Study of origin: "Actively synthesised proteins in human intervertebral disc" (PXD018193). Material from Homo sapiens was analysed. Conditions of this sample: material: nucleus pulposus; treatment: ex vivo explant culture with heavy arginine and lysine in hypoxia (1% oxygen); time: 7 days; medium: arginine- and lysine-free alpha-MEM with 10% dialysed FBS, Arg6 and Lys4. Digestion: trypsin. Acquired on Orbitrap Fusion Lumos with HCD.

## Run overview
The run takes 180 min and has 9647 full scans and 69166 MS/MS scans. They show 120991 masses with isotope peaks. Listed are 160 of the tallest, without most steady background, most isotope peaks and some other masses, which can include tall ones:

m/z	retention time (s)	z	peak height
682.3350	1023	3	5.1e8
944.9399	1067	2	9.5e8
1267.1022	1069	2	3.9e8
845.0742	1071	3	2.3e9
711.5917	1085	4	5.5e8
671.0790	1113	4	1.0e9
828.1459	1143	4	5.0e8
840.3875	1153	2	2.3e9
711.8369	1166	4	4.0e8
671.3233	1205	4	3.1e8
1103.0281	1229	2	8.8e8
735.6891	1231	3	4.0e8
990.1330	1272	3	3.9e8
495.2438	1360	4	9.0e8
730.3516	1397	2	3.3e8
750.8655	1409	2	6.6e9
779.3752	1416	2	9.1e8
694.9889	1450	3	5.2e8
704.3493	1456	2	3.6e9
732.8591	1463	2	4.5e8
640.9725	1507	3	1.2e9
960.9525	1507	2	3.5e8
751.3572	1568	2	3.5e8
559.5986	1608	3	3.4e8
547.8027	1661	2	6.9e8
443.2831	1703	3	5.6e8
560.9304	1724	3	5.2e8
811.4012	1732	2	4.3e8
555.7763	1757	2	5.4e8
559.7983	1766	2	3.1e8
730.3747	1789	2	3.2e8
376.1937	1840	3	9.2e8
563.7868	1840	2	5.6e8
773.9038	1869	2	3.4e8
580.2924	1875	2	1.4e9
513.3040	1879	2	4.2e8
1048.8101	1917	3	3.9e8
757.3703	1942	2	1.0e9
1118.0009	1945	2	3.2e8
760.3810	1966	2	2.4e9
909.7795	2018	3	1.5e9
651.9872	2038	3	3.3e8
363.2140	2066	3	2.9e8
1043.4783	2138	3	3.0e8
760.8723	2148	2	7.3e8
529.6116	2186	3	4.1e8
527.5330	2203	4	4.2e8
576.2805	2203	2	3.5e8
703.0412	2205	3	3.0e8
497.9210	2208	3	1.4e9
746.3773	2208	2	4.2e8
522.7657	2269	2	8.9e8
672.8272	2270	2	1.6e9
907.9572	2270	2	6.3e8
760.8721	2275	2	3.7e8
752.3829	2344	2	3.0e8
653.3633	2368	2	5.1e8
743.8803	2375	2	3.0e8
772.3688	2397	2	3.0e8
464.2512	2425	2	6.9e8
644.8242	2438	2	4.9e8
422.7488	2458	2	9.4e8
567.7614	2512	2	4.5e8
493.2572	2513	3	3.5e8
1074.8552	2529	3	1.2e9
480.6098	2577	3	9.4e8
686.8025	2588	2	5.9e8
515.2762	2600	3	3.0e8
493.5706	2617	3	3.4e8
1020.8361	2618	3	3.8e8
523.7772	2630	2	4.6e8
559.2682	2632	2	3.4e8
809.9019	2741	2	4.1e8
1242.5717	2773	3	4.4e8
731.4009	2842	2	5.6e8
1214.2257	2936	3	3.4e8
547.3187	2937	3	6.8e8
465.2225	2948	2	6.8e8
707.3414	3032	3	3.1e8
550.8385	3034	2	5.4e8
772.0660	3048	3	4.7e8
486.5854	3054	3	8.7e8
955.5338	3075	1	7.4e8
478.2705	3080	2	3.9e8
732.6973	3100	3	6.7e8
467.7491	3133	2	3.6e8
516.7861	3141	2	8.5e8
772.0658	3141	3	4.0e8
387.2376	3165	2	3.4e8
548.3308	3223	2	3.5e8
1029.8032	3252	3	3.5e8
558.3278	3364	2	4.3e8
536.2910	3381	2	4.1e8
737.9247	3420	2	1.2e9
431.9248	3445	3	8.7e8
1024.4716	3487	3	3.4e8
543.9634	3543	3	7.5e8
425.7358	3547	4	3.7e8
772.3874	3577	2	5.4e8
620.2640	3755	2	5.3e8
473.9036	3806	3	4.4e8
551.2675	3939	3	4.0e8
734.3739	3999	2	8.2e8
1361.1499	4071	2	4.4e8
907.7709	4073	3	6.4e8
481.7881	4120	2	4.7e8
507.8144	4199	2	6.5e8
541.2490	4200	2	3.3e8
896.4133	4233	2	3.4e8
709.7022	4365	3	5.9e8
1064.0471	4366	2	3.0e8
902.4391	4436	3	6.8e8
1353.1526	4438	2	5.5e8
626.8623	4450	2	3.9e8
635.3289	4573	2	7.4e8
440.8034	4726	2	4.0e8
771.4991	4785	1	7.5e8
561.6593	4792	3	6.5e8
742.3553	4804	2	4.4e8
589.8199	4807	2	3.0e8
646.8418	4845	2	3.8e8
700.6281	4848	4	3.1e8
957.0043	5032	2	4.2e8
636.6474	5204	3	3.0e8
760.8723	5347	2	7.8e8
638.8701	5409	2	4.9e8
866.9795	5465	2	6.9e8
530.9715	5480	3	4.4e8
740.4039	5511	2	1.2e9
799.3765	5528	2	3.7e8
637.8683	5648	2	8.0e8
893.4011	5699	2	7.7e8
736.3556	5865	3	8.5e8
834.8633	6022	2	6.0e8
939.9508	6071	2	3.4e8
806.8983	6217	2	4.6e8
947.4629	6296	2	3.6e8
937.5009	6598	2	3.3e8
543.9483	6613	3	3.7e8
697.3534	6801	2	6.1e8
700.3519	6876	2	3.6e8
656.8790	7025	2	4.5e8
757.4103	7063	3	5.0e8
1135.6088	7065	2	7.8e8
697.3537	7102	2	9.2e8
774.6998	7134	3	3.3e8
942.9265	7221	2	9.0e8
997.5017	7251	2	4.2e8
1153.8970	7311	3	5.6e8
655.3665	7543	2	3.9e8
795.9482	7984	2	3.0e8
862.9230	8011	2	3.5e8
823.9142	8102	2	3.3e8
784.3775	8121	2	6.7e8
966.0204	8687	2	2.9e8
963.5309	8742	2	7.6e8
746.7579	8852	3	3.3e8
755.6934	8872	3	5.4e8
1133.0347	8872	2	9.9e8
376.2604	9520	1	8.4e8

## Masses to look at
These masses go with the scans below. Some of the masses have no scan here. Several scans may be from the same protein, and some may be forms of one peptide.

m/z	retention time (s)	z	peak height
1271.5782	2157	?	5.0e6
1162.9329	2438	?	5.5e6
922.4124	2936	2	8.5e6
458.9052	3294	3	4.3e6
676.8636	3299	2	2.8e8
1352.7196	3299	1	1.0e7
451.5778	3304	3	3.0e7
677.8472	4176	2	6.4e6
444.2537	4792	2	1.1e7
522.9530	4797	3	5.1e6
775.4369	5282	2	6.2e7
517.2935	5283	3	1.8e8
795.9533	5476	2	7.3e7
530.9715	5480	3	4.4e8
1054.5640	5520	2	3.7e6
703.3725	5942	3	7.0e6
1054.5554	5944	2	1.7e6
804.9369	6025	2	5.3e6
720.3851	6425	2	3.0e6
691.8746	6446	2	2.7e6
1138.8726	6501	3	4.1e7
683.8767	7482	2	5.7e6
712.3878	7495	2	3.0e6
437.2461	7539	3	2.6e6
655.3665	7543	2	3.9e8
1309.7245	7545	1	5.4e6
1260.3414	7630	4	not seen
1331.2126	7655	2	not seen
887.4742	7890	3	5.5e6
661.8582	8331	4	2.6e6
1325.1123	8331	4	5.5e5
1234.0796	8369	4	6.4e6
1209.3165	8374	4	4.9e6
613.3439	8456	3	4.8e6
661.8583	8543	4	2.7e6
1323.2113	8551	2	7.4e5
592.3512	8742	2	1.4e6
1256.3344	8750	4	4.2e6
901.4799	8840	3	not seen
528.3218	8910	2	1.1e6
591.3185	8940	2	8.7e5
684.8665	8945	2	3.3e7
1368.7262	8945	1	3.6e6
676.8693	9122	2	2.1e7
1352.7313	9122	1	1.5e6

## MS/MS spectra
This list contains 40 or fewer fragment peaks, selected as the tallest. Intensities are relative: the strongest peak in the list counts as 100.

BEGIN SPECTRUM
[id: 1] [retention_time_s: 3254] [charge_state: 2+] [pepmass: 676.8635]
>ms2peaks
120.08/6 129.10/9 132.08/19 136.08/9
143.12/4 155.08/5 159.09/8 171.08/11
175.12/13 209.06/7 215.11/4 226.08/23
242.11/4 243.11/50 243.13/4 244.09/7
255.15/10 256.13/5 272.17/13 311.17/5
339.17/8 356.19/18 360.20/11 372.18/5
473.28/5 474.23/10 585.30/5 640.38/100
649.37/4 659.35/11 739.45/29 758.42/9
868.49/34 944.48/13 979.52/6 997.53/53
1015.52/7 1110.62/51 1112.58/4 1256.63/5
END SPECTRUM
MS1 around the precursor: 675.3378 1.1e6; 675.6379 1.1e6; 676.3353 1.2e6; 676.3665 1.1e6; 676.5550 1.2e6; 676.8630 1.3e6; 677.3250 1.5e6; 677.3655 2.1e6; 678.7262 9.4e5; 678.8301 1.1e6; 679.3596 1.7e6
Interpreted peaks: 175.12 is y1, 215.11 is a2, 226.08 is b2-NH3, 243.11 is b2, 243.13 is int. LE, 255.15 is y2-NH3, 256.13 is int. PSA, 272.17 is y2, 339.17 is b3-NH3, 356.19 is b3, 372.18 is int. LEE, 640.38 is y6, 739.45 is y7, 868.49 is y8, 979.52 is y9-H2O, 997.53 is y9, 1110.62 is y10
Leading candidate: NQLEEVPSALPR
Confidence in the match: 99%
Alternative assignments: none in contention
Protein: Prolargin (PRELP, P51888)

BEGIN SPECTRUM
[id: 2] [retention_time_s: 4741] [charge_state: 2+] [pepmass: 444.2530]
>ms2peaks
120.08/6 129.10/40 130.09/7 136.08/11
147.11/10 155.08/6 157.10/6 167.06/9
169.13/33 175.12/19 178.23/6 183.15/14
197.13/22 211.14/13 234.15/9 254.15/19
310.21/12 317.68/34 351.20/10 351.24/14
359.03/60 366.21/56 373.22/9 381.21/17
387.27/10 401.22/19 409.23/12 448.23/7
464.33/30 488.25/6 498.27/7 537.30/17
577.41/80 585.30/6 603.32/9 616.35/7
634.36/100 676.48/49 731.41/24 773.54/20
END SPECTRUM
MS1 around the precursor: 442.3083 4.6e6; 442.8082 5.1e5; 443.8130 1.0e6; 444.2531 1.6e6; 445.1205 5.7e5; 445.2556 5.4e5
Interpreted peaks: 120.08 is immonium F, 129.10 is a1, 130.09 is y1-NH3, 147.11 is y1, 155.08 is int. PG, 157.10 is b1, 234.15 is y2, 254.15 is b2, 317.68 is y6^2, 351.20 is b3, 366.21 is y7^2, 381.21 is y3, 401.22 is int. PGVF, 488.25 is int. PGVFS, 498.27 is int. PPGVF, 537.30 is y5, 585.30 is int. PPGVFS, 616.35 is y6-H2O, 634.36 is y6, 731.41 is y7
Leading candidate: (carb)-IPPGVFSK
Confidence in the match: 80%
Alternative assignments: none in contention
Protein: Prolargin (PRELP, P51888), if the peptide is right

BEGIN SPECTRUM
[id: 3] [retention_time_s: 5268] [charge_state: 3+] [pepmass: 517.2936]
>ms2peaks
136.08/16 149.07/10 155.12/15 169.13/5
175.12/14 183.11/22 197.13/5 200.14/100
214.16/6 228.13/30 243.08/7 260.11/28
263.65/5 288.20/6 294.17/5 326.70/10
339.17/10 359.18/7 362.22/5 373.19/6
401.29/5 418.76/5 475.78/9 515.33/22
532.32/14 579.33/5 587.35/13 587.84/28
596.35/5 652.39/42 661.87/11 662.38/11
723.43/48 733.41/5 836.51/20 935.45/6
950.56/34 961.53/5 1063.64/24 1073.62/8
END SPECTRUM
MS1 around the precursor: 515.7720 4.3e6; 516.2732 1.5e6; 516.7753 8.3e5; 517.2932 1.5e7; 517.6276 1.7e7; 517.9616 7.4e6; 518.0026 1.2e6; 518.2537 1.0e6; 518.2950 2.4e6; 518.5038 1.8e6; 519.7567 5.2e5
Interpreted peaks: 175.12 is y1, 200.14 is a2, 228.13 is b2, 260.11 is int. MQ, 288.20 is y2, 326.70 is y5^2, 359.18 is b3, 362.22 is y6^2, 373.19 is int. LMQ, 401.29 is y3, 418.76 is y7^2, 475.78 is y8^2, 515.33 is y4, 532.32 is y9^2, 587.84 is y10-NH3^2, 596.35 is y10^2, 652.39 is y5, 661.87 is y11^2, 662.38 is y11^2+i, 723.43 is y6, 836.51 is y7, 950.56 is y8, 1063.64 is y9
Leading candidate: NLMQLNLAHNILR
Confidence in the match: 99%
Alternative assignments: none in contention
Protein: Prolargin (PRELP, P51888)

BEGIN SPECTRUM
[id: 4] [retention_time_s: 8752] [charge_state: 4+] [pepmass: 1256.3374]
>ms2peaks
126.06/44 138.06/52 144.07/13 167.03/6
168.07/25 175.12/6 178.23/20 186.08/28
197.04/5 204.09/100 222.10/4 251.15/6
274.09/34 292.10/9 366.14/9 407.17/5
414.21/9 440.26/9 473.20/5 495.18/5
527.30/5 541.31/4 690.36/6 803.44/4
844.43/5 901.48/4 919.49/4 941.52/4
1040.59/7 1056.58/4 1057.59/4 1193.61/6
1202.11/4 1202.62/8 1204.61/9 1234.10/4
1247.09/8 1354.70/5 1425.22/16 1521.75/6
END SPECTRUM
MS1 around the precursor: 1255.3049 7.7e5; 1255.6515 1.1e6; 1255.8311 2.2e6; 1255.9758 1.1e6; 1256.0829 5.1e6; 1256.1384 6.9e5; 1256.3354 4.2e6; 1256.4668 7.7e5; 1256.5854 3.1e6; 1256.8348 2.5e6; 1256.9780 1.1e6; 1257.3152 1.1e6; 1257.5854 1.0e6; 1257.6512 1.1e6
Interpreted peaks: no assignments
Leading candidate: unidentified

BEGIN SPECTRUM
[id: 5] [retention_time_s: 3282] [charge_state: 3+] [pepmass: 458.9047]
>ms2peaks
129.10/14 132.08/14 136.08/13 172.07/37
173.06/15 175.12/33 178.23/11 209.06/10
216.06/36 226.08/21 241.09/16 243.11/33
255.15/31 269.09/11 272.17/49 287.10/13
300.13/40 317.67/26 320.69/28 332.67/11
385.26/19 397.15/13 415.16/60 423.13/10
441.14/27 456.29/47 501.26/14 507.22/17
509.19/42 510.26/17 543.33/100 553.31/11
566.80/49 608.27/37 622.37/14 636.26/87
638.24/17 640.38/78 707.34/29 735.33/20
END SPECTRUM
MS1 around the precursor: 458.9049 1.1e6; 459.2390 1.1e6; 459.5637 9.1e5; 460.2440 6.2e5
Compared with scan 1, this peptide measures about 21.98 Da heavier. Recurring here: scan 1's b2, y1, y2 and y6.
Interpreted peaks: 175.12 is y1, 226.08 is b2-NH3, 243.11 is b2, 255.15 is y2-NH3, 272.17 is y2, 320.69 is y6^2, 385.26 is y3, 456.29 is y4, 501.26 is y9-H2O^2, 510.26 is y9^2, 543.33 is y5, 566.80 is y10^2, 608.27 is a5, 622.37 is y6-H2O, 636.26 is b5, 640.38 is y6, 707.34 is a6, 735.33 is b6
Leading candidate: NQLEEVPSALPR plus a sodium ion in place of a proton (+21.982 Da), site not determined
Confidence in the match: 90%
Alternative assignments: none in contention
Protein: Prolargin (PRELP, P51888)

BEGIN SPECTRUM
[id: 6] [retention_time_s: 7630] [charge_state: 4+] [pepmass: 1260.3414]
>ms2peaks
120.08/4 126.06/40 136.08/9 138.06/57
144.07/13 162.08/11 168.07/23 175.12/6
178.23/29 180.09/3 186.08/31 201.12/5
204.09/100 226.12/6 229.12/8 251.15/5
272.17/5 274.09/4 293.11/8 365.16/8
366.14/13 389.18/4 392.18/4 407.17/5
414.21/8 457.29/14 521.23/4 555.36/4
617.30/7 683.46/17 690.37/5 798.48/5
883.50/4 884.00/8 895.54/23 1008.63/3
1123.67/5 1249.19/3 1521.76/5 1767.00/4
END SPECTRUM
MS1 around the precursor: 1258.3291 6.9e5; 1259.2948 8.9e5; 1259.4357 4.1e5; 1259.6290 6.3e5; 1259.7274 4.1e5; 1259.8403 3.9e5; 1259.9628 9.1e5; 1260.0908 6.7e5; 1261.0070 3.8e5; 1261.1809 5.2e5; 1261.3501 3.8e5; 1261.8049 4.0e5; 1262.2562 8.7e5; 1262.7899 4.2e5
Interpreted peaks: no assignments
Leading candidate: no reliable match

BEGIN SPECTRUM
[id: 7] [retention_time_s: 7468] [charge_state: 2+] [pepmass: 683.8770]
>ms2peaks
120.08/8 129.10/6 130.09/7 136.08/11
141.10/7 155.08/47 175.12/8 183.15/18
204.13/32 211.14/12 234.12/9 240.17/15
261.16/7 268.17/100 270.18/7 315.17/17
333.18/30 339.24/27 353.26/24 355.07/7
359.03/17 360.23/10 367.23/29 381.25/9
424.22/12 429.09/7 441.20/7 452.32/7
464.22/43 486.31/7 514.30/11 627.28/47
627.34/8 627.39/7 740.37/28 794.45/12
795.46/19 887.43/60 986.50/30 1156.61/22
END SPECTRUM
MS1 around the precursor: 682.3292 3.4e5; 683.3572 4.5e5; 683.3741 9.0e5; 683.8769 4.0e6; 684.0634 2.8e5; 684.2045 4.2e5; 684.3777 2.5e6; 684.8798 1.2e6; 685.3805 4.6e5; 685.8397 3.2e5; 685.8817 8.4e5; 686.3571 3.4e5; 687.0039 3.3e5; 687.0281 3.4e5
Interpreted peaks: 120.08 is immonium F, 129.10 is y1-H2O, 130.09 is y1-NH3, 136.08 is immonium Y, 155.08 is int. PG, 183.15 is a2, 211.14 is b2, 240.17 is a3, 261.16 is int. FL, 268.17 is b3, 270.18 is int. GLV, 315.17 is y2-H2O, 333.18 is y2, 353.26 is a4, 360.23 is int. LVF, 367.23 is int. PGLV, 381.25 is b4, 424.22 is int. FLY, 464.22 is y3, 514.30 is int. PGLVF, 627.28 is y4, 627.34 is y10^2, 627.39 is b6, 740.37 is y5, 887.43 is y6, 986.50 is y7, 1156.61 is y9
Leading candidate: LPGLVFLYME(cam)K
Confidence in the match: 75%
Alternative assignments: none in contention
Protein: Prolargin (PRELP, P51888), if the peptide is right

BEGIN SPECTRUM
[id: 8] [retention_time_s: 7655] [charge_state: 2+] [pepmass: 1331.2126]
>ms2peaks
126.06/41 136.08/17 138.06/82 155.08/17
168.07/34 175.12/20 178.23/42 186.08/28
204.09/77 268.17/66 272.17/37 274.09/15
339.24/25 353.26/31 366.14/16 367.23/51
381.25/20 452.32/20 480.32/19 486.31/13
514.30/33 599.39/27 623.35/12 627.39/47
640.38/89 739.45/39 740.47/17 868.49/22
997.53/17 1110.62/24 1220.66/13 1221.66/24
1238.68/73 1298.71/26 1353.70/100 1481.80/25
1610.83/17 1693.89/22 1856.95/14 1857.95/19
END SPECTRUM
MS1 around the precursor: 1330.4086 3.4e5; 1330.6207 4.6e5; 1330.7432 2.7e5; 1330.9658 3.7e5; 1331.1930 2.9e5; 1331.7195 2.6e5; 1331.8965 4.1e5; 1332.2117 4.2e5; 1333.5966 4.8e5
Interpreted peaks: 136.08 is immonium Y, 155.08 is int. PG, 175.12 is y1, 268.17 is b3, 272.17 is y2, 353.26 is a4, 367.23 is int. PGLV, 381.25 is b4, 452.32 is a5, 480.32 is b5, 514.30 is int. PGLVF, 599.39 is a6, 623.35 is y6-NH3, 627.39 is b6, 640.38 is y6, 739.45 is y7, 740.47 is b7, 868.49 is y8, 997.53 is y9, 1110.62 is y10, 1220.66 is y11-H2O, 1221.66 is y11-NH3, 1238.68 is y11, 1298.71 is prec-CH4SO^2, 1353.70 is y12, 1481.80 is y13, 1610.83 is y14, 1693.89 is y15-CH4SO, 1856.95 is y16-CH4SO, 1857.95 is y16-CH4SO+i
Leading candidate: LPGLVFLYM(ox)EKN(deam)QLEEVPSALPR at M+1
Confidence in the match: 90%
Alternative assignments: none in contention
Protein: Prolargin (PRELP, P51888)

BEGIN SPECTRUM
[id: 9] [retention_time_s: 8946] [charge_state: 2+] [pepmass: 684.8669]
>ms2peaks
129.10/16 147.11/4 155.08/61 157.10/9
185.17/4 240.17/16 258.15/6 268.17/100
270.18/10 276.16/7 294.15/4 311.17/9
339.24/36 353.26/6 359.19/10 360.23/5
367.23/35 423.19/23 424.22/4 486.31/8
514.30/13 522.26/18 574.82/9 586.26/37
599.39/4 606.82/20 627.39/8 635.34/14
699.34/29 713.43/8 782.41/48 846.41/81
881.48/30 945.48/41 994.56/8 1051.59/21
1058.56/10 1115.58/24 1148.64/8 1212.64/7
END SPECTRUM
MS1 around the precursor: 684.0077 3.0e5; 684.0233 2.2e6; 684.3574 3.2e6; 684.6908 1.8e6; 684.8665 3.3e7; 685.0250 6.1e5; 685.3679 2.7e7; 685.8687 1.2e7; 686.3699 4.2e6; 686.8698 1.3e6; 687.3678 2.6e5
Interpreted peaks: 129.10 is a1, 147.11 is y1, 157.10 is b1, 258.15 is y2-H2O, 268.17 is int. PGL, 270.18 is int. GLV, 276.16 is y2, 311.17 is b3, 359.19 is y3-CH4SO, 360.23 is int. LVF, 367.23 is int. PGLV, 423.19 is y3, 424.22 is int. FLY, 514.30 is int. PGLVF, 522.26 is y4-CH4SO, 574.82 is y10-CH4SO^2, 586.26 is y4, 606.82 is y10^2, 627.39 is int. PGLVFL, 635.34 is y5-CH4SO, 699.34 is y5, 782.41 is y6-CH4SO, 846.41 is y6, 881.48 is y7-CH4SO, 945.48 is y7, 994.56 is y8-CH4SO, 1051.59 is y9-CH4SO, 1058.56 is y8, 1115.58 is y9, 1148.64 is y10-CH4SO, 1212.64 is y10
Leading candidate: (carb)-LPGLVFLYM(ox)EK
Confidence in the match: 90%
Alternative assignments: none in contention
Protein: Prolargin (PRELP, P51888)

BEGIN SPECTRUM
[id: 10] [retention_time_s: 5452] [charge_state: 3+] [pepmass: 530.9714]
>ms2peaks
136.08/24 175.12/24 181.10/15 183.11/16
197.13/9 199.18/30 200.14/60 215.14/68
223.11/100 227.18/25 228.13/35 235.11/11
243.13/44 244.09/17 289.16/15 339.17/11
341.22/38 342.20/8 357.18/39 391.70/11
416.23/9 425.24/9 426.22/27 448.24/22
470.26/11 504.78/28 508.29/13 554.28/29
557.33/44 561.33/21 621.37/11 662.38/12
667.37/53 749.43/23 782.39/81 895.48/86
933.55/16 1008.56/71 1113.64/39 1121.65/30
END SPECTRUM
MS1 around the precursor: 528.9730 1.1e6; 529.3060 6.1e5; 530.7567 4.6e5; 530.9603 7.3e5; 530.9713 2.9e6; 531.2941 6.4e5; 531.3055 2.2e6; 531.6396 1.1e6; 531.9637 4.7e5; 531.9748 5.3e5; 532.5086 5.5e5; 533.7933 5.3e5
Interpreted peaks: 175.12 is y1, 199.18 is int. LL-CO, 200.14 is int. NL-CO, 215.14 is a2, 227.18 is int. LL, 228.13 is int. NL, 243.13 is b2, 244.09 is int. EN, 289.16 is y2, 339.17 is b3-H2O, 341.22 is int. NLL, 342.20 is int. LLD, 357.18 is b3, 391.70 is y6^2, 426.22 is y3, 448.24 is y7^2, 470.26 is b4, 504.78 is y8^2, 554.28 is y4, 561.33 is y9^2, 667.37 is y5, 782.39 is y6, 895.48 is y7, 1008.56 is y8, 1121.65 is y9
Leading candidate: LENLLLLDLQHNR
Confidence in the match: 99%
Alternative assignments: none in contention
Protein: Prolargin (PRELP, P51888)

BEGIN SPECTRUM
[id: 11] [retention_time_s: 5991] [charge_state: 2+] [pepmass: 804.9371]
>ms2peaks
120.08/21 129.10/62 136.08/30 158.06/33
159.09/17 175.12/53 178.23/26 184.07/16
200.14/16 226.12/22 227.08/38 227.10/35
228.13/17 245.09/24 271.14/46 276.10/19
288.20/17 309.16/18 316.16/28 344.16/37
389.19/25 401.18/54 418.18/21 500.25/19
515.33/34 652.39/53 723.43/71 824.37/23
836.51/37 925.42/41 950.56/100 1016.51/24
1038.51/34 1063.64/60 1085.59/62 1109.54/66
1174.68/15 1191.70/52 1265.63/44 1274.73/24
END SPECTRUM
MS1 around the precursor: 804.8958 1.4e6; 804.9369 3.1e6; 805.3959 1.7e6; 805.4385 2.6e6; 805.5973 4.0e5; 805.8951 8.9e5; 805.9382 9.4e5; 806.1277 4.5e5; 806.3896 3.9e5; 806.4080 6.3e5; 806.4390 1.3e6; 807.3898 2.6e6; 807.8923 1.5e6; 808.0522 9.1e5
Compared with scan 3, this peptide measures about 59.00 Da heavier. The peaks in common include that scan's y1, y2, y4, y5, y6, y7, y8 and y9. Moved by the same mass: that scan's b3 to 418.18.
Interpreted peaks: 158.06 is b1, 175.12 is y1, 200.14 is int. LN-CO, 228.13 is int. LN, 271.14 is b2, 276.10 is int. M(ox)Q, 288.20 is y2, 389.19 is int. LM(ox)Q, 418.18 is b3, 515.33 is y4, 652.39 is y5, 723.43 is y6, 836.51 is y7, 950.56 is y8, 1063.64 is y9, 1174.68 is y10-NH3, 1191.70 is y10, 1274.73 is y11-CH4SO
Leading candidate: (carb)-NLM(ox)QLNLAHNILR
Confidence in the match: 90%
Alternative assignments: none in contention
Protein: Prolargin (PRELP, P51888)

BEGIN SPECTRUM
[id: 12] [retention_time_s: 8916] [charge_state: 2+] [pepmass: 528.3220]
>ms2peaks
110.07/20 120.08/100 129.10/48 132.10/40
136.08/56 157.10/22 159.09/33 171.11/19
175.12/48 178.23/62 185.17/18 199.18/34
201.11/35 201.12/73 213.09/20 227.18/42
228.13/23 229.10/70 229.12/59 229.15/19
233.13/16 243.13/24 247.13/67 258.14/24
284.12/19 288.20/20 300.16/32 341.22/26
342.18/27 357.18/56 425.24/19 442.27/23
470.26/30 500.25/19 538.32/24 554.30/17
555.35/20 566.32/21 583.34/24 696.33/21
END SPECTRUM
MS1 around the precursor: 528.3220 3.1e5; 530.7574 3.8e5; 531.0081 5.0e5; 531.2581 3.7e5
Relative to scan 10, this peptide measures about 535.26 Da lighter. Recurring here: that scan's b2, b3 and b4. Moved by the same mass: scan 10's y5 to 132.10 (y1 here), y6 to 247.13 (y2 here).
Interpreted peaks: 132.10 is y1, 229.12 is y2-H2O, 243.13 is b2, 247.13 is y2, 341.22 is int. NLL, 357.18 is b3, 442.27 is a4, 470.26 is b4, 555.35 is a5, 566.32 is b5-NH3, 583.34 is b5
Leading candidate: LENLLLLDL
Confidence in the match: 99%
Alternative assignments: none in contention
Protein: Prolargin (PRELP, P51888)

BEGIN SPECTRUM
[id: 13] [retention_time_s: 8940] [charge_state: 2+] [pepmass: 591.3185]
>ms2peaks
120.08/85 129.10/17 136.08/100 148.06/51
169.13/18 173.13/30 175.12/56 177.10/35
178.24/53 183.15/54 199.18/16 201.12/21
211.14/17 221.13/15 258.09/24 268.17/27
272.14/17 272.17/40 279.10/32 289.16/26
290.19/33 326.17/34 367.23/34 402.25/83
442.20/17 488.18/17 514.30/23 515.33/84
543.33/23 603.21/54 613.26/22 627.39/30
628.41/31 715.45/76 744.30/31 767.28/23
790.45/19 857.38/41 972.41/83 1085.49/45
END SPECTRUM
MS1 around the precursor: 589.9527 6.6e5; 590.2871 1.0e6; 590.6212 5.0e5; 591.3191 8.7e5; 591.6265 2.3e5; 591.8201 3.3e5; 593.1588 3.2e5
Interpreted peaks: 120.08 is immonium F, 136.08 is immonium Y, 148.06 is y1, 183.15 is a2, 211.14 is b2, 268.17 is b3, 279.10 is y2, 367.23 is int. PGLV, 514.30 is int. PGLVF, 627.39 is b6
Leading candidate: LPGLVFLYME
Confidence in the match: 75%
Alternative assignments: none in contention
Protein: Prolargin (PRELP, P51888), if the peptide is right

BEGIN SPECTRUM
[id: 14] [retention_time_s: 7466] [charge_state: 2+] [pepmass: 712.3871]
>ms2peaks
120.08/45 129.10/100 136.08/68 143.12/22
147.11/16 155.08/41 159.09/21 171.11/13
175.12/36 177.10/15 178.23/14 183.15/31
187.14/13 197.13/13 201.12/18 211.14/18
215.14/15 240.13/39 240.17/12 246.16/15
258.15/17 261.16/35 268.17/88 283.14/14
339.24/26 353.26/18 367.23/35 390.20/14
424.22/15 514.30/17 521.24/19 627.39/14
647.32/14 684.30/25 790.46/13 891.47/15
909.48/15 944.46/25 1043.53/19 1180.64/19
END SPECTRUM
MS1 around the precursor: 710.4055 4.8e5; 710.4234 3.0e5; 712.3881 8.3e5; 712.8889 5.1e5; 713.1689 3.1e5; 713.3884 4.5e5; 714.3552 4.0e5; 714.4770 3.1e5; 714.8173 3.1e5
Interpreted peaks: 120.08 is immonium F, 136.08 is immonium Y, 143.12 is int. GL-CO, 155.08 is int. PG, 171.11 is int. GL, 183.15 is a2, 211.14 is b2, 240.13 is int. EK-H2O, 240.17 is a3, 258.15 is int. EK, 261.16 is y2, 268.17 is b3, 367.23 is int. PGLV, 390.20 is y3, 424.22 is int. FLY, 514.30 is int. PGLVF, 521.24 is y4, 627.39 is b6, 684.30 is y5, 944.46 is y7, 1043.53 is y8
Leading candidate: LPGLVFLYMEKN
Confidence in the match: 99%
Alternative assignments: none in contention
Protein: Prolargin (PRELP, P51888)

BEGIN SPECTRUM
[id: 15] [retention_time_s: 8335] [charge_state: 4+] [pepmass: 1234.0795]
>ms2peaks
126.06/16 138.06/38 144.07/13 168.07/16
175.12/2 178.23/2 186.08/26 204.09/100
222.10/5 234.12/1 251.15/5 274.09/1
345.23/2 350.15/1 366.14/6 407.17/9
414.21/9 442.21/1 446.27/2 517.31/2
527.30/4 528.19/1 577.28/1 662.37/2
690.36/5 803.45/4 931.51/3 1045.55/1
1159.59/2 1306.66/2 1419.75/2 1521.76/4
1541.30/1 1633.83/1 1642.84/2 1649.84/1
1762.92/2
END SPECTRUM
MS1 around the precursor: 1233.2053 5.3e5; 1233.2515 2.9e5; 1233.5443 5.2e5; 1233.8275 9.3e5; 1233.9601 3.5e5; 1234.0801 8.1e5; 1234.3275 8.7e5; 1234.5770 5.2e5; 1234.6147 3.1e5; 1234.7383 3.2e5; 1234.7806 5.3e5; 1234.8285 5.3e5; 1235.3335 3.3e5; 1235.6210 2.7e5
Interpreted peaks: no assignments
Leading candidate: unidentified

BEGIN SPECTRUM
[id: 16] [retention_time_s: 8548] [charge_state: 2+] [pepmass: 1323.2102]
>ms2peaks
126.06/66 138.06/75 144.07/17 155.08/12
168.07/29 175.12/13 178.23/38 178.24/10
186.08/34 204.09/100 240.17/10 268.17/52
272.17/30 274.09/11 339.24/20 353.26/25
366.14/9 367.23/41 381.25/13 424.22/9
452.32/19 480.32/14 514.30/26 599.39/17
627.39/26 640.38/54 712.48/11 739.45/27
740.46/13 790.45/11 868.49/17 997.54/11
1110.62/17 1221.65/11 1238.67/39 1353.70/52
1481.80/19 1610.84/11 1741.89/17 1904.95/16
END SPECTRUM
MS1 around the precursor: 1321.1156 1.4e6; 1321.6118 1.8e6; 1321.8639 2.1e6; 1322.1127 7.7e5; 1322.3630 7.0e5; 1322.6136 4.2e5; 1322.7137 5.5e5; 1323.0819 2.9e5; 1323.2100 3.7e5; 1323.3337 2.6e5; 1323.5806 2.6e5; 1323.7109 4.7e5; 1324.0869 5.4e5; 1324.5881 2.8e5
Interpreted peaks: 155.08 is int. PG, 175.12 is y1, 240.17 is a3, 268.17 is b3, 272.17 is y2, 353.26 is a4, 367.23 is int. PGLV, 381.25 is b4, 424.22 is int. FLY, 452.32 is a5, 480.32 is b5, 514.30 is int. PGLVF, 599.39 is a6, 627.39 is b6, 640.38 is y6, 739.45 is y7, 868.49 is y8, 997.54 is y9, 1110.62 is y10, 1221.65 is y11-NH3, 1238.67 is y11, 1353.70 is y12, 1481.80 is y13, 1610.84 is y14, 1741.89 is y15, 1904.95 is y16
Leading candidate: LPGLVFLYMEKN(deam)QLEEVPSALPR at M+1
Confidence in the match: 90%
Alternative assignments: none in contention
Protein: Prolargin (PRELP, P51888)

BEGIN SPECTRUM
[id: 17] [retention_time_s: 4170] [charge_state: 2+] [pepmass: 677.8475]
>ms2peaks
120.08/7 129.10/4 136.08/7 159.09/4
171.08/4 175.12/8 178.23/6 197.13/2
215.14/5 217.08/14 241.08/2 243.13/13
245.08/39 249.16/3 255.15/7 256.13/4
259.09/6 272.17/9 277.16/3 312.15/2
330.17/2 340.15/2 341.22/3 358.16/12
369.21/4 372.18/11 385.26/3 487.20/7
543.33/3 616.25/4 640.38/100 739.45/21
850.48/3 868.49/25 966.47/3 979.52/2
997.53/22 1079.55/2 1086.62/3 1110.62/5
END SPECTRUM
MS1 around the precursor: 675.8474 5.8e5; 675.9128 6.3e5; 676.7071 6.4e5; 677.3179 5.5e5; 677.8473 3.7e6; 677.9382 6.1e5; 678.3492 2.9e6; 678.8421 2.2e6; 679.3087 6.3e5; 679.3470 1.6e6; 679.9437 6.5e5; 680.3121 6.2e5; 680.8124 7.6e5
Relative to scan 1, this peptide measures about 1.97 Da heavier. Shared peaks include scan 1's y1, y2, y6, y7, y8, y9 and y10. Moved by the same mass: that scan's b2 to 245.08, b3 to 358.16.
Interpreted peaks: 175.12 is y1, 197.13 is int. VP, 215.14 is int. Q(deam)L-CO, 217.08 is a2, 241.08 is int. EE-H2O, 243.13 is int. Q(deam)L, 245.08 is b2, 255.15 is y2-NH3, 256.13 is int. PSA, 259.09 is int. EE, 272.17 is y2, 330.17 is a3, 340.15 is b3-H2O, 358.16 is b3, 369.21 is int. PSAL, 372.18 is int. Q(deam)LE, 385.26 is y3, 487.20 is b4, 543.33 is y5, 616.25 is b5, 640.38 is y6, 739.45 is y7, 850.48 is y8-H2O, 868.49 is y8, 979.52 is y9-H2O, 997.53 is y9, 1110.62 is y10
Leading candidate: N(deam)Q(deam)LEEVPSALPR
Confidence in the match: 99%
Alternative assignments: none in contention
Protein: Prolargin (PRELP, P51888)

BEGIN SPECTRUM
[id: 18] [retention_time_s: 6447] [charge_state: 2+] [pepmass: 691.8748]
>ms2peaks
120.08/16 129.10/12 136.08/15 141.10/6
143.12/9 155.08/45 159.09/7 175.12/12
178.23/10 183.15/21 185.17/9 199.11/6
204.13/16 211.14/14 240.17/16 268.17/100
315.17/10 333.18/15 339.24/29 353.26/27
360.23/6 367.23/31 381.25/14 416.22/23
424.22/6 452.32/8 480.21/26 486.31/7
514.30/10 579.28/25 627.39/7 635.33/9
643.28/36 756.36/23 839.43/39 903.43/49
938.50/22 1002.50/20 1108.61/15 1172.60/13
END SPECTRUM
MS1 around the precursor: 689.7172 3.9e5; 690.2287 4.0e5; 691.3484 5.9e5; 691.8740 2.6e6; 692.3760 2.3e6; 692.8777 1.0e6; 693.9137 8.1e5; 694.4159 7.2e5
Relative to scan 14, this peptide measures about 41.02 Da lighter. Shared peaks include that scan's b2, b3 and b6. Moved by the same mass: scan 14's y4 to 480.21 (y3 here), y5 to 643.28 (y4 here), y7 to 903.43 (y6 here), y8 to 1002.50 (y7 here).
Interpreted peaks: 120.08 is immonium F, 129.10 is y1-H2O, 136.08 is immonium Y, 155.08 is int. PG, 183.15 is a2, 211.14 is b2, 240.17 is a3, 268.17 is b3, 315.17 is y2-H2O, 333.18 is y2, 353.26 is a4, 360.23 is int. LVF, 367.23 is int. PGLV, 381.25 is b4, 416.22 is y3-CH4SO, 424.22 is int. FLY, 480.21 is y3, 514.30 is int. PGLVF, 579.28 is y4-CH4SO, 627.39 is b6, 635.33 is y10^2, 643.28 is y4, 756.36 is y5, 839.43 is y6-CH4SO, 903.43 is y6, 938.50 is y7-CH4SO, 1002.50 is y7, 1108.61 is y9-CH4SO, 1172.60 is y9
Leading candidate: LPGLVFLYM(ox)E(cam)K
Confidence in the match: 70%
Alternative assignments: LPGLVFLYM(ox)EK(cam), 5%
Too few site-determining ions to place the modification firmly.
Protein: Prolargin (PRELP, P51888), if the peptide is right

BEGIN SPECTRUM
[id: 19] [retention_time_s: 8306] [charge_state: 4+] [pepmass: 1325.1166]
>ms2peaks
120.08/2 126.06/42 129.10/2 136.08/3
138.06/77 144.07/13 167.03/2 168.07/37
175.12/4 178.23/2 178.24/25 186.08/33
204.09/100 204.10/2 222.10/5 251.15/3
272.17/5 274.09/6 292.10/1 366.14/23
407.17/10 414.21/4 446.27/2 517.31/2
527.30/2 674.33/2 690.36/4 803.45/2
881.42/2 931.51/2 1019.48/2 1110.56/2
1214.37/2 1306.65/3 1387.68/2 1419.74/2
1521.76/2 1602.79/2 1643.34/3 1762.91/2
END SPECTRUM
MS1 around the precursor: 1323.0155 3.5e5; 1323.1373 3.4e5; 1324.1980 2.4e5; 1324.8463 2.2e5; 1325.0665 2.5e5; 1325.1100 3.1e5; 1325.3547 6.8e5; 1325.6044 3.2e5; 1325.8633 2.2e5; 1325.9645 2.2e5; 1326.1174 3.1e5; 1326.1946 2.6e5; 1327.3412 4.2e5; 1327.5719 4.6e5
Interpreted peaks: no assignments
Leading candidate: unassigned

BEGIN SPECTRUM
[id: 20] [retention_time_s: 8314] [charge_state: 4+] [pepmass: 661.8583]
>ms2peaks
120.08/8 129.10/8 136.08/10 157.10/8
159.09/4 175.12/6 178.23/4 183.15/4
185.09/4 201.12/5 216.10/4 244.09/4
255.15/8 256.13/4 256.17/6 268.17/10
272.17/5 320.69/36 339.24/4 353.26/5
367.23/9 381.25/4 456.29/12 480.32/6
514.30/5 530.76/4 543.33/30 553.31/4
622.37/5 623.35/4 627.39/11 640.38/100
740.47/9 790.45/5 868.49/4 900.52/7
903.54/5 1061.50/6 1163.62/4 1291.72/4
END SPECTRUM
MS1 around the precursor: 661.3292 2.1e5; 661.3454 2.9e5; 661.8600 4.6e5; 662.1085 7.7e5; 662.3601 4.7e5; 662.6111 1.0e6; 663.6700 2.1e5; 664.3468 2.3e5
Against scan 17, this peptide measures about 1289.72 Da heavier. Recurring here: that scan's y1, y2, y5, y6 and y8.
Interpreted peaks: 120.08 is immonium F, 136.08 is immonium Y, 157.10 is int. PS-CO, 175.12 is y1, 183.15 is a2, 185.09 is int. PS, 216.10 is int. N(deam)Q-CO, 244.09 is int. N(deam)Q, 255.15 is y2-NH3, 256.13 is int. PSA, 268.17 is b3, 272.17 is y2, 320.69 is y6^2, 353.26 is a4, 367.23 is int. PGLV, 381.25 is b4, 456.29 is y4, 480.32 is b5, 514.30 is int. PGLVF, 543.33 is y5, 622.37 is y6-H2O, 623.35 is y6-NH3, 627.39 is b6, 640.38 is y6, 740.47 is b7, 868.49 is y8, 903.54 is b8, 1163.62 is b10, 1291.72 is b11
Leading candidate: LPGLVFLYMEKN(deam)QLEEVPSALPR
Confidence in the match: 70%
Alternative assignments: LPGLVFLYMEKNQ(deam)LEEVPSALPR, 20%
Protein: Prolargin (PRELP, P51888)

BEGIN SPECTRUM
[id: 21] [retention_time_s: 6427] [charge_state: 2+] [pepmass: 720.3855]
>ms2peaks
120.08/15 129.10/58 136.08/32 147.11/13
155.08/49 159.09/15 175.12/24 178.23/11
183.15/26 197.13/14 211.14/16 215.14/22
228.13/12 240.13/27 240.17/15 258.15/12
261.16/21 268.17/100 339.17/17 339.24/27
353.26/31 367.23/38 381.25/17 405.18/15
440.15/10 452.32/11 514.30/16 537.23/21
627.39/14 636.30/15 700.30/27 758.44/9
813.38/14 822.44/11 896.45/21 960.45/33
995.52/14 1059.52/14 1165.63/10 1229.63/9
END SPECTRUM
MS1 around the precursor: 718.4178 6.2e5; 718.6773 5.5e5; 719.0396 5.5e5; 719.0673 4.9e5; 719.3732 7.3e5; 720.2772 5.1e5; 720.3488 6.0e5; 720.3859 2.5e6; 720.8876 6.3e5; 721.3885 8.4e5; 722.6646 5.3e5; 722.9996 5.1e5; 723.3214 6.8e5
Compared with scan 14, this peptide measures about 16.00 Da heavier. Shared peaks include scan 14's b2, b3, b6 and y2. Moved by the same mass: scan 14's y4 to 537.23, y5 to 700.30, y7 to 960.45, y8 to 1059.52.
Interpreted peaks: 120.08 is immonium F, 136.08 is immonium Y, 155.08 is int. PG, 183.15 is a2, 211.14 is b2, 240.13 is int. EK-H2O, 240.17 is a3, 258.15 is int. EK, 261.16 is y2, 268.17 is b3, 353.26 is a4, 367.23 is int. PGLV, 381.25 is b4, 405.18 is int. M(ox)EK, 440.15 is int. YM(ox)E, 514.30 is int. PGLVF, 537.23 is y4, 627.39 is b6, 636.30 is y5-CH4SO, 700.30 is y5, 813.38 is y6, 896.45 is y7-CH4SO, 960.45 is y7, 995.52 is y8-CH4SO, 1059.52 is y8, 1165.63 is y10-CH4SO, 1229.63 is y10
Leading candidate: LPGLVFLYM(ox)EKN
Confidence in the match: 99%
Alternative assignments: none in contention
Protein: Prolargin (PRELP, P51888)

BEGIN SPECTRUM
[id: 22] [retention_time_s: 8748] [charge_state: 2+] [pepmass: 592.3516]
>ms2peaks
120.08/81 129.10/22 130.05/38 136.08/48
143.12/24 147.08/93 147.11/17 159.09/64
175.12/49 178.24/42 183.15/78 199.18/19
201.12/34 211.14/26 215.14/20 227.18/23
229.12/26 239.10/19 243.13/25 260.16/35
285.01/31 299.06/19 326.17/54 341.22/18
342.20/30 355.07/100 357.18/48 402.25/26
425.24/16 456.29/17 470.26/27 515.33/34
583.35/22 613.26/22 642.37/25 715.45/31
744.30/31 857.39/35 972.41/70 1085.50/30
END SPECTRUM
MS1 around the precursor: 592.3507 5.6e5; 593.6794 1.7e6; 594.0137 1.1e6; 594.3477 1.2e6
Relative to scan 12, the neutral mass is about 128.06 Da heavier. Recurring here: scan 12's b2, b3, b4 and b5. Shifted by that mass: that scan's y1 to 260.16 (y2 here).
Interpreted peaks: 130.05 is y1-NH3, 147.08 is y1, 215.14 is a2, 243.13 is b2, 260.16 is y2, 341.22 is int. NLL, 342.20 is int. LLD, 357.18 is b3, 470.26 is b4, 583.35 is b5
Leading candidate: LENLLLLDLQ
Confidence in the match: 99%
Alternative assignments: none in contention
Protein: Prolargin (PRELP, P51888)

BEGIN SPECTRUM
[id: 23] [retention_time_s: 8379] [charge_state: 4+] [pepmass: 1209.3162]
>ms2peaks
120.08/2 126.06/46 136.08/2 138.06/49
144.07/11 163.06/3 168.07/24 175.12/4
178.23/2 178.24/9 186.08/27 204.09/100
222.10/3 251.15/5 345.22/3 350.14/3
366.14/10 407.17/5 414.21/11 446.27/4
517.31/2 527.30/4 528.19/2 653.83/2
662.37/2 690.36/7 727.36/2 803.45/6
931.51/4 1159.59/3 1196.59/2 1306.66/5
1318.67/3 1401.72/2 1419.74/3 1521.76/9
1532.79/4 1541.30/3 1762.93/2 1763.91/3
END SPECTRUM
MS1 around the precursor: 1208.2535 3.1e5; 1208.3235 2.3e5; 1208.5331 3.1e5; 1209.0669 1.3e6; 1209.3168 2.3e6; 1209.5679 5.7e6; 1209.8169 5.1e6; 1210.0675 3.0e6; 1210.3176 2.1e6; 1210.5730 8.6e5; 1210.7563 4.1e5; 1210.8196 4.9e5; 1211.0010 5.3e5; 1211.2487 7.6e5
Interpreted peaks: no assignments
Leading candidate: no confident match

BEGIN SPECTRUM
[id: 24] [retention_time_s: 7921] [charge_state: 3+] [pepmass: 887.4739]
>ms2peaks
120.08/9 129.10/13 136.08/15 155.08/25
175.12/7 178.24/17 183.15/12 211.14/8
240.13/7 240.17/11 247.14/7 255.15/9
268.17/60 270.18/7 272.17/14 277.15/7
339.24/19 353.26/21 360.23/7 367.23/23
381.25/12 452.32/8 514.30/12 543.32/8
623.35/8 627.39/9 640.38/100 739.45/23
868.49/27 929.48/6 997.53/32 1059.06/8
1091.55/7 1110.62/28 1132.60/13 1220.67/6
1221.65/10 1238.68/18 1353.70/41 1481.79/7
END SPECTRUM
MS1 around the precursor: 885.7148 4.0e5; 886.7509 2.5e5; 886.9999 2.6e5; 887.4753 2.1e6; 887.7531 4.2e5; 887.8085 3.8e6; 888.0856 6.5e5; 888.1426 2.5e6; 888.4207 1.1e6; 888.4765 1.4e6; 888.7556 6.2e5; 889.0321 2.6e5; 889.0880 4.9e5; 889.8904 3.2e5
Against scan 21, the neutral mass is about 1220.64 Da heavier. The peaks in common include scan 21's b2, b3, b4 and b6. Shifted by that mass: scan 21's y2 to 1481.79 (y13 here).
Interpreted peaks: 120.08 is immonium F, 136.08 is immonium Y, 155.08 is int. PG, 175.12 is y1, 183.15 is a2, 211.14 is b2, 240.17 is a3, 247.14 is int. VF, 255.15 is y2-NH3, 268.17 is b3, 270.18 is int. GLV, 272.17 is y2, 277.15 is int. LY, 353.26 is a4, 360.23 is int. LVF, 367.23 is int. PGLV, 381.25 is b4, 514.30 is int. PGLVF, 543.32 is y5, 623.35 is y6-NH3, 627.39 is b6, 640.38 is y6, 739.45 is y7, 868.49 is y8, 997.53 is y9, 1110.62 is y10, 1220.67 is y11-H2O, 1221.65 is y11-NH3, 1238.68 is y11, 1353.70 is y12, 1481.79 is y13
Leading candidate: LPGLVFLYM(ox)EKN(deam)QLEEVPSALPR
Confidence in the match: 95%
Alternative assignments: none in contention
Protein: Prolargin (PRELP, P51888)

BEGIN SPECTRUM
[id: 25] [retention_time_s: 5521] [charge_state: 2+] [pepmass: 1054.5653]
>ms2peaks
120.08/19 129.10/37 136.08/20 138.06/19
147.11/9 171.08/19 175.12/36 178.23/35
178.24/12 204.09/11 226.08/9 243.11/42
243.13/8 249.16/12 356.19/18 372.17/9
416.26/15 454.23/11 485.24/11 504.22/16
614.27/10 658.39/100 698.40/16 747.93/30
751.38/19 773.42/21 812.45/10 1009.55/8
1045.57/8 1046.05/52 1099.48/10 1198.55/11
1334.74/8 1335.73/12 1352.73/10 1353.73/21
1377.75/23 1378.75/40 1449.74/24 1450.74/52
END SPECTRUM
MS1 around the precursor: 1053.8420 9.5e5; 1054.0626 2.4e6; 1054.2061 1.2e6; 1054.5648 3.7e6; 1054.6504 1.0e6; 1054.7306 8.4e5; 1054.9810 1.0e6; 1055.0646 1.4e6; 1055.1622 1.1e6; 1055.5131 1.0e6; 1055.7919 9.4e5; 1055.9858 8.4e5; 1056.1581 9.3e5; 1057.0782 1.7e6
Interpreted peaks: 175.12 is y1, 226.08 is b2-NH3, 243.11 is b2, 356.19 is b3, 372.17 is int. LEE, 416.26 is y3, 485.24 is b4, 614.27 is b5, 658.39 is y5, 773.42 is y6, 1009.55 is y8-NH3, 1377.75 is y12-NH3, 1378.75 is y12-NH3+i, 1449.74 is b13, 1450.74 is b13+i
Leading candidate: NQLEEVPSALPRN(deam)LEQLR at M+1
Confidence in the match: 75%
Alternative assignments: none in contention
Protein: Prolargin (PRELP, P51888), if the peptide is right

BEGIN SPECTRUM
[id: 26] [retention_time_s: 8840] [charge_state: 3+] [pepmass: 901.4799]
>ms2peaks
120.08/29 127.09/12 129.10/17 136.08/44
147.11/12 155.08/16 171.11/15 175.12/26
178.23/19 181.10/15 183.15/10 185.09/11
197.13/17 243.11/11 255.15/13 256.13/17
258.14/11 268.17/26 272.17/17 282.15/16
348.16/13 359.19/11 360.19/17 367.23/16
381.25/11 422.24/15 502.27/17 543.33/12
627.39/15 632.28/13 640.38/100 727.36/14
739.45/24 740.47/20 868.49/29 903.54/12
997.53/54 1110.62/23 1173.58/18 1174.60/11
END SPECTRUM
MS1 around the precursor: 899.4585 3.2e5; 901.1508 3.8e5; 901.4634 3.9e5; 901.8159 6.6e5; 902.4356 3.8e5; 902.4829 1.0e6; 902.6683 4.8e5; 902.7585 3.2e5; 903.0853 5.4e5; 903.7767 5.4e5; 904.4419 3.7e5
Interpreted peaks: no assignments
Leading candidate: unidentified

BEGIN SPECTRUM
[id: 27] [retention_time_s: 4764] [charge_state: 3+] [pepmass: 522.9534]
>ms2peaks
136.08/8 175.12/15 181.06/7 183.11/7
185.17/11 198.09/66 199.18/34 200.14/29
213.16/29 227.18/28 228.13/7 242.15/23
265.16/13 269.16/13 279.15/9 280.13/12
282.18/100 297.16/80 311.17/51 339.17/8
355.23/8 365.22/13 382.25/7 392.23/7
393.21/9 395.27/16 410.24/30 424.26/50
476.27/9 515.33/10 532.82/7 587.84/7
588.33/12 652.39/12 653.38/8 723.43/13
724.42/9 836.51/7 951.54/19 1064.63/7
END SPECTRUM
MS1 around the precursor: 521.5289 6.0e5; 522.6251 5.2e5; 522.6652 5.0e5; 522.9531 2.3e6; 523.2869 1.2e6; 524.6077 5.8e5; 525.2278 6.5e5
Against scan 3, this peptide measures about 16.98 Da heavier. Shared peaks include that scan's b2, y1, y4, y5, y6 and y7.
Interpreted peaks: 175.12 is y1, 200.14 is a2, 228.13 is b2, 311.17 is b3-CH4SO, 476.27 is y8^2, 515.33 is y4, 532.82 is y9^2, 588.33 is y10-NH3^2, 652.39 is y5, 723.43 is y6, 836.51 is y7, 951.54 is y8, 1064.63 is y9
Leading candidate: NLM(ox)QLN(deam)LAHNILR
Confidence in the match: 99%
Alternative assignments: none in contention
Protein: Prolargin (PRELP, P51888)

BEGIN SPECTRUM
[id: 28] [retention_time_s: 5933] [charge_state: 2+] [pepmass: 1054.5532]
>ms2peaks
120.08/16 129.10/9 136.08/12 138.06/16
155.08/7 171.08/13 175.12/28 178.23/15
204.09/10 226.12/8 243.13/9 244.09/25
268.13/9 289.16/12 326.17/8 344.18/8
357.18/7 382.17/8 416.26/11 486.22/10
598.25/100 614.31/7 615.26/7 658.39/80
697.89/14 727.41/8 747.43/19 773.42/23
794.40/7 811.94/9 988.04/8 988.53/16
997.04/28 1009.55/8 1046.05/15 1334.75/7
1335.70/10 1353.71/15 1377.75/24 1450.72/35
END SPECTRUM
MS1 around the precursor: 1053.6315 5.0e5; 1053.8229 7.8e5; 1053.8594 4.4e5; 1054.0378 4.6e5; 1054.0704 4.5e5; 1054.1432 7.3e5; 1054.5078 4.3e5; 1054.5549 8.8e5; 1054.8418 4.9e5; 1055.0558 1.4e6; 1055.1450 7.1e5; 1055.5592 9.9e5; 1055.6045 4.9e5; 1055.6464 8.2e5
Interpreted peaks: 175.12 is y1, 243.13 is int. LE, 244.09 is b2, 326.17 is int. EVP, 357.18 is b3, 416.26 is y3, 486.22 is b4, 615.26 is b5, 658.39 is y5, 697.89 is y12^2, 747.43 is y13^2, 773.42 is y6, 811.94 is y14^2, 988.04 is y17-H2O^2, 988.53 is y17-NH3^2, 997.04 is y17^2, 1009.55 is y8-NH3, 1046.05 is prec-NH3^2, 1335.70 is b12, 1377.75 is y12-NH3, 1450.72 is b13
Leading candidate: N(deam)QLEEVPSALPRN(deam)LEQLR
Confidence in the match: 98%
Alternative assignments: none in contention
Protein: Prolargin (PRELP, P51888)

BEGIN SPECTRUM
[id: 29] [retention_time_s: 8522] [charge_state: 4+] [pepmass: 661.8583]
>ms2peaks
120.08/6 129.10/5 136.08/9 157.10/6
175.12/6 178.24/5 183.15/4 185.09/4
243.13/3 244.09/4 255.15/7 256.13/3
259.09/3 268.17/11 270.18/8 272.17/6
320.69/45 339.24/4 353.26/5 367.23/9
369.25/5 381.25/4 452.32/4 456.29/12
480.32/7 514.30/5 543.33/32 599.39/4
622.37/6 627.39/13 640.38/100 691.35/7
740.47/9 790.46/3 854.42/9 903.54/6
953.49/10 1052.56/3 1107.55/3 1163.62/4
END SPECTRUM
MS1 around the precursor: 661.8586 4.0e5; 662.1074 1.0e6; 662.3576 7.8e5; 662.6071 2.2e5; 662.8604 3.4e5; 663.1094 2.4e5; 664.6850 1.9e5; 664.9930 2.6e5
Compared with scan 24, this peptide measures about 16.00 Da lighter. The peaks in common include that scan's b3, b4, b6, y1, y2, y5 and y6.
Interpreted peaks: 120.08 is immonium F, 136.08 is immonium Y, 157.10 is int. PS-CO, 175.12 is y1, 183.15 is a2, 185.09 is int. PS, 243.13 is int. LE, 244.09 is int. N(deam)Q, 255.15 is y2-NH3, 256.13 is int. PSA, 259.09 is int. EE, 268.17 is b3, 270.18 is int. GLV, 272.17 is y2, 320.69 is y6^2, 353.26 is a4, 367.23 is int. PGLV, 381.25 is b4, 452.32 is a5, 456.29 is y4, 480.32 is b5, 514.30 is int. PGLVF, 543.33 is y5, 599.39 is a6, 622.37 is y6-H2O, 627.39 is b6, 640.38 is y6, 740.47 is b7, 903.54 is b8, 953.49 is b16^2, 1163.62 is b10
Leading candidate: LPGLVFLYMEKN(deam)QLEEVPSALPR
Confidence in the match: 55%
Alternative assignments: LPGLVFLYMEKNQ(deam)LEEVPSALPR, 25%
Too few site-determining ions to place the modification firmly.
Protein: Prolargin (PRELP, P51888), if the peptide is right

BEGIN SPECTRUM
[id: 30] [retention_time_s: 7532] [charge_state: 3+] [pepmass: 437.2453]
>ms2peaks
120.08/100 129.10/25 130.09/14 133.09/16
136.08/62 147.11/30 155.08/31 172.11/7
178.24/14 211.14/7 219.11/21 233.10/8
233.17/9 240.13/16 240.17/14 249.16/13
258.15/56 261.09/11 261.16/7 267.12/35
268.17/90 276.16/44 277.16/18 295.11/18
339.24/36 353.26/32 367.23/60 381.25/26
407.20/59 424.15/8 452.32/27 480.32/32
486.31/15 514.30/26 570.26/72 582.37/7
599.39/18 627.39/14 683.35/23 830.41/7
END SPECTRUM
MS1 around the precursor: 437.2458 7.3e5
Relative to scan 14, this peptide measures about 114.05 Da lighter. The peaks in common include that scan's b2, b3 and b6. Moved by the same mass: that scan's y2 to 147.11 (y1 here), y3 to 276.16 (y2 here), y4 to 407.20 (y3 here), y5 to 570.26 (y4 here), y7 to 830.41 (y6 here).
Interpreted peaks: 120.08 is immonium F, 129.10 is y1-H2O, 130.09 is y1-NH3, 136.08 is immonium Y, 147.11 is y1, 155.08 is int. PG, 211.14 is b2, 233.10 is int. ME-CO, 233.17 is int. FL-CO, 240.17 is a3, 249.16 is int. LY-CO, 258.15 is y2-H2O, 261.09 is int. ME, 261.16 is int. FL, 267.12 is int. YM-CO, 268.17 is b3, 276.16 is y2, 277.16 is int. LY, 295.11 is int. YM, 353.26 is a4, 367.23 is int. PGLV, 381.25 is b4, 407.20 is y3, 424.15 is int. YME, 452.32 is a5, 480.32 is b5, 514.30 is int. PGLVF, 570.26 is y4, 599.39 is a6, 627.39 is b6, 683.35 is y5, 830.41 is y6
Leading candidate: LPGLVFLYMEK
Confidence in the match: 99%
Alternative assignments: none in contention
Protein: Prolargin (PRELP, P51888)

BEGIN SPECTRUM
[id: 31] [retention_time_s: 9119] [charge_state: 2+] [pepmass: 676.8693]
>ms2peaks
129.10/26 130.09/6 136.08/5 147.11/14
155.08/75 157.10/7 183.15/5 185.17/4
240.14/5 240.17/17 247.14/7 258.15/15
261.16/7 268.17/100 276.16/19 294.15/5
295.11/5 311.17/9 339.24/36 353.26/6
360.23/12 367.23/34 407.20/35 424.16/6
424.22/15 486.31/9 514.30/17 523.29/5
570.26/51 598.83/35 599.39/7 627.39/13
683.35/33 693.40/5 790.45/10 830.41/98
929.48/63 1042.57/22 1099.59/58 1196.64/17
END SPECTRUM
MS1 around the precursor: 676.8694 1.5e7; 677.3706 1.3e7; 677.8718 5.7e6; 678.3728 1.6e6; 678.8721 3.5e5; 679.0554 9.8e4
Compared with scan 9, this peptide measures about 16.00 Da lighter. Recurring here: scan 9's b1, b3, y1 and y2. Shifted by that mass: that scan's y3 to 407.20, y4 to 570.26, y5 to 683.35, y6 to 830.41, y7 to 929.48.
Interpreted peaks: 129.10 is a1, 130.09 is y1-NH3, 136.08 is immonium Y, 147.11 is y1, 155.08 is int. PG, 157.10 is b1, 247.14 is int. VF, 258.15 is y2-H2O, 261.16 is int. FL, 268.17 is int. PGL, 276.16 is y2, 295.11 is int. YM, 311.17 is b3, 360.23 is int. LVF, 367.23 is int. PGLV, 407.20 is y3, 424.16 is int. YME, 424.22 is int. FLY, 514.30 is int. PGLVF, 523.29 is int. VFLY, 570.26 is y4, 598.83 is y10^2, 627.39 is int. PGLVFL, 683.35 is y5, 830.41 is y6, 929.48 is y7, 1042.57 is y8, 1099.59 is y9, 1196.64 is y10
Leading candidate: (carb)-LPGLVFLYMEK
Confidence in the match: 85%
Alternative assignments: none in contention
Protein: Prolargin (PRELP, P51888)

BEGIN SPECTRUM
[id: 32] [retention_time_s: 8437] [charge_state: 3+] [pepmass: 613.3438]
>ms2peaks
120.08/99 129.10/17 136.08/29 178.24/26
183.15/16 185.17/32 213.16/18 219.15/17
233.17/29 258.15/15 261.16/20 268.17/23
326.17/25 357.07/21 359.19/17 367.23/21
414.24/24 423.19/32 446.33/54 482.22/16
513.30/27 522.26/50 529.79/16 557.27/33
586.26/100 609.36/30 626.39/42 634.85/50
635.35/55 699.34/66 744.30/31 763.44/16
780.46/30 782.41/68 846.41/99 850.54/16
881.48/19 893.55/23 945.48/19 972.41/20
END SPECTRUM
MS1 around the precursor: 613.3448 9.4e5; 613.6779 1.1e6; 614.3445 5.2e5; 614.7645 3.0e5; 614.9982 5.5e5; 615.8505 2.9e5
Relative to scan 9, this peptide measures about 469.29 Da heavier. Shared peaks include that scan's y3, y4, y5, y6 and y7. Moved by the same mass: that scan's b1 to 626.39 (b5 here), b3 to 780.46 (b7 here).
Interpreted peaks: 120.08 is immonium F, 129.10 is y1-H2O, 136.08 is immonium Y, 185.17 is a2, 213.16 is b2, 233.17 is int. FL-CO, 258.15 is y2-H2O, 261.16 is int. FL, 268.17 is int. LPG, 359.19 is y3-CH4SO, 367.23 is int. PGLV, 414.24 is int. LEK(carb), 423.19 is y3, 513.30 is b4, 522.26 is y4-CH4SO, 529.79 is y8^2, 586.26 is y4, 609.36 is b5-NH3, 626.39 is b5, 699.34 is y5, 763.44 is b7-NH3, 780.46 is b7, 782.41 is y6-CH4SO, 846.41 is y6, 881.48 is y7-CH4SO, 893.55 is b8, 945.48 is y7
Leading candidate: VLEK(carb)LPGLVFLYM(ox)EK
Confidence in the match: 55%
Alternative assignments: (carb)-VLEKLPGLVFLYM(ox)EK, 30%
Too few site-determining ions to place the modification firmly.
Protein: Prolargin (PRELP, P51888)

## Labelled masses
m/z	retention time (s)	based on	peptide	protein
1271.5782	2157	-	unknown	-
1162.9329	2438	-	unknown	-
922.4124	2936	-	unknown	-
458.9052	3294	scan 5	NQLEEVPSALPR, carrying a sodium ion in place of a proton (+21.982 Da) at an undetermined site	PRELP
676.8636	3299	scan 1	NQLEEVPSALPR	PRELP
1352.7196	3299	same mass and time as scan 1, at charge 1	NQLEEVPSALPR	PRELP
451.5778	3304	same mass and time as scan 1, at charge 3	NQLEEVPSALPR	PRELP
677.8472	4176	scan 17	N(deam)Q(deam)LEEVPSALPR	PRELP
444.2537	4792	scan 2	(carb)-IPPGVFSK (uncertain)	PRELP, if the peptide is right
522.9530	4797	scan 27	NLM(ox)QLN(deam)LAHNILR	PRELP
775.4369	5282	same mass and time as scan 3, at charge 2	NLMQLNLAHNILR	PRELP
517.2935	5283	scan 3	NLMQLNLAHNILR	PRELP
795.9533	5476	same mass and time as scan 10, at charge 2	LENLLLLDLQHNR	PRELP
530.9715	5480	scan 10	LENLLLLDLQHNR	PRELP
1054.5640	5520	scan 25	NQLEEVPSALPRN(deam)LEQLR at M+1 (uncertain)	PRELP, if the peptide is right
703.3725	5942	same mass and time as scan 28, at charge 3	N(deam)QLEEVPSALPRN(deam)LEQLR	PRELP
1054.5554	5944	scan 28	N(deam)QLEEVPSALPRN(deam)LEQLR	PRELP
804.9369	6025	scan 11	(carb)-NLM(ox)QLNLAHNILR	PRELP
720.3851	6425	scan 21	LPGLVFLYM(ox)EKN	PRELP
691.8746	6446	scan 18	LPGLVFLYM(ox)E(cam)K (uncertain)	PRELP, if the peptide is right
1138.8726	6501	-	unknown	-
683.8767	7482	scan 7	LPGLVFLYME(cam)K (uncertain)	PRELP, if the peptide is right
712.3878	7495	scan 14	LPGLVFLYMEKN	PRELP
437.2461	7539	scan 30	LPGLVFLYMEK	PRELP
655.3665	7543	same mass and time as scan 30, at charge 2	LPGLVFLYMEK	PRELP
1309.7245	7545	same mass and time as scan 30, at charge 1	LPGLVFLYMEK	PRELP
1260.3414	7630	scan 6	unknown	-
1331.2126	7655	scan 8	LPGLVFLYM(ox)EKN(deam)QLEEVPSALPR at M+1	PRELP
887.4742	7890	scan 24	LPGLVFLYM(ox)EKN(deam)QLEEVPSALPR	PRELP
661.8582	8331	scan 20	LPGLVFLYMEKN(deam)QLEEVPSALPR (uncertain)	PRELP
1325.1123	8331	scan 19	unknown	-
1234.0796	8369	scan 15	unknown	-
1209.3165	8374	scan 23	unknown	-
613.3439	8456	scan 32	VLEK(carb)LPGLVFLYM(ox)EK (site uncertain)	PRELP
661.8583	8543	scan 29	LPGLVFLYMEKN(deam)QLEEVPSALPR (uncertain)	PRELP, if the peptide is right
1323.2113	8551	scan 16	LPGLVFLYMEKN(deam)QLEEVPSALPR at M+1	PRELP
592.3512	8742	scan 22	LENLLLLDLQ	PRELP
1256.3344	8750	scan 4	unknown	-
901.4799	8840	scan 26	unknown	-
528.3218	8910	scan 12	LENLLLLDL	PRELP
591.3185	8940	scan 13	LPGLVFLYME (uncertain)	PRELP, if the peptide is right
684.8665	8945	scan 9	(carb)-LPGLVFLYM(ox)EK	PRELP
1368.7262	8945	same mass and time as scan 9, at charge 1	(carb)-LPGLVFLYM(ox)EK	PRELP
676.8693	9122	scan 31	(carb)-LPGLVFLYMEK	PRELP
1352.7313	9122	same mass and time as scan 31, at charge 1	(carb)-LPGLVFLYMEK	PRELP

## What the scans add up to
- Scans 1, 3, 5, 8, 9, 10, 11, 12, 14, 16, 17, 20, 21, 22, 24, 27, 28, 30, 31 and 32: 10 peptides of Prolargin (PRELP, P51888). These scans cover residues 145-177, 194-206 and 222-234 of its 382 residues. Scans 2, 7, 13, 18, 25 and 29 may belong here too.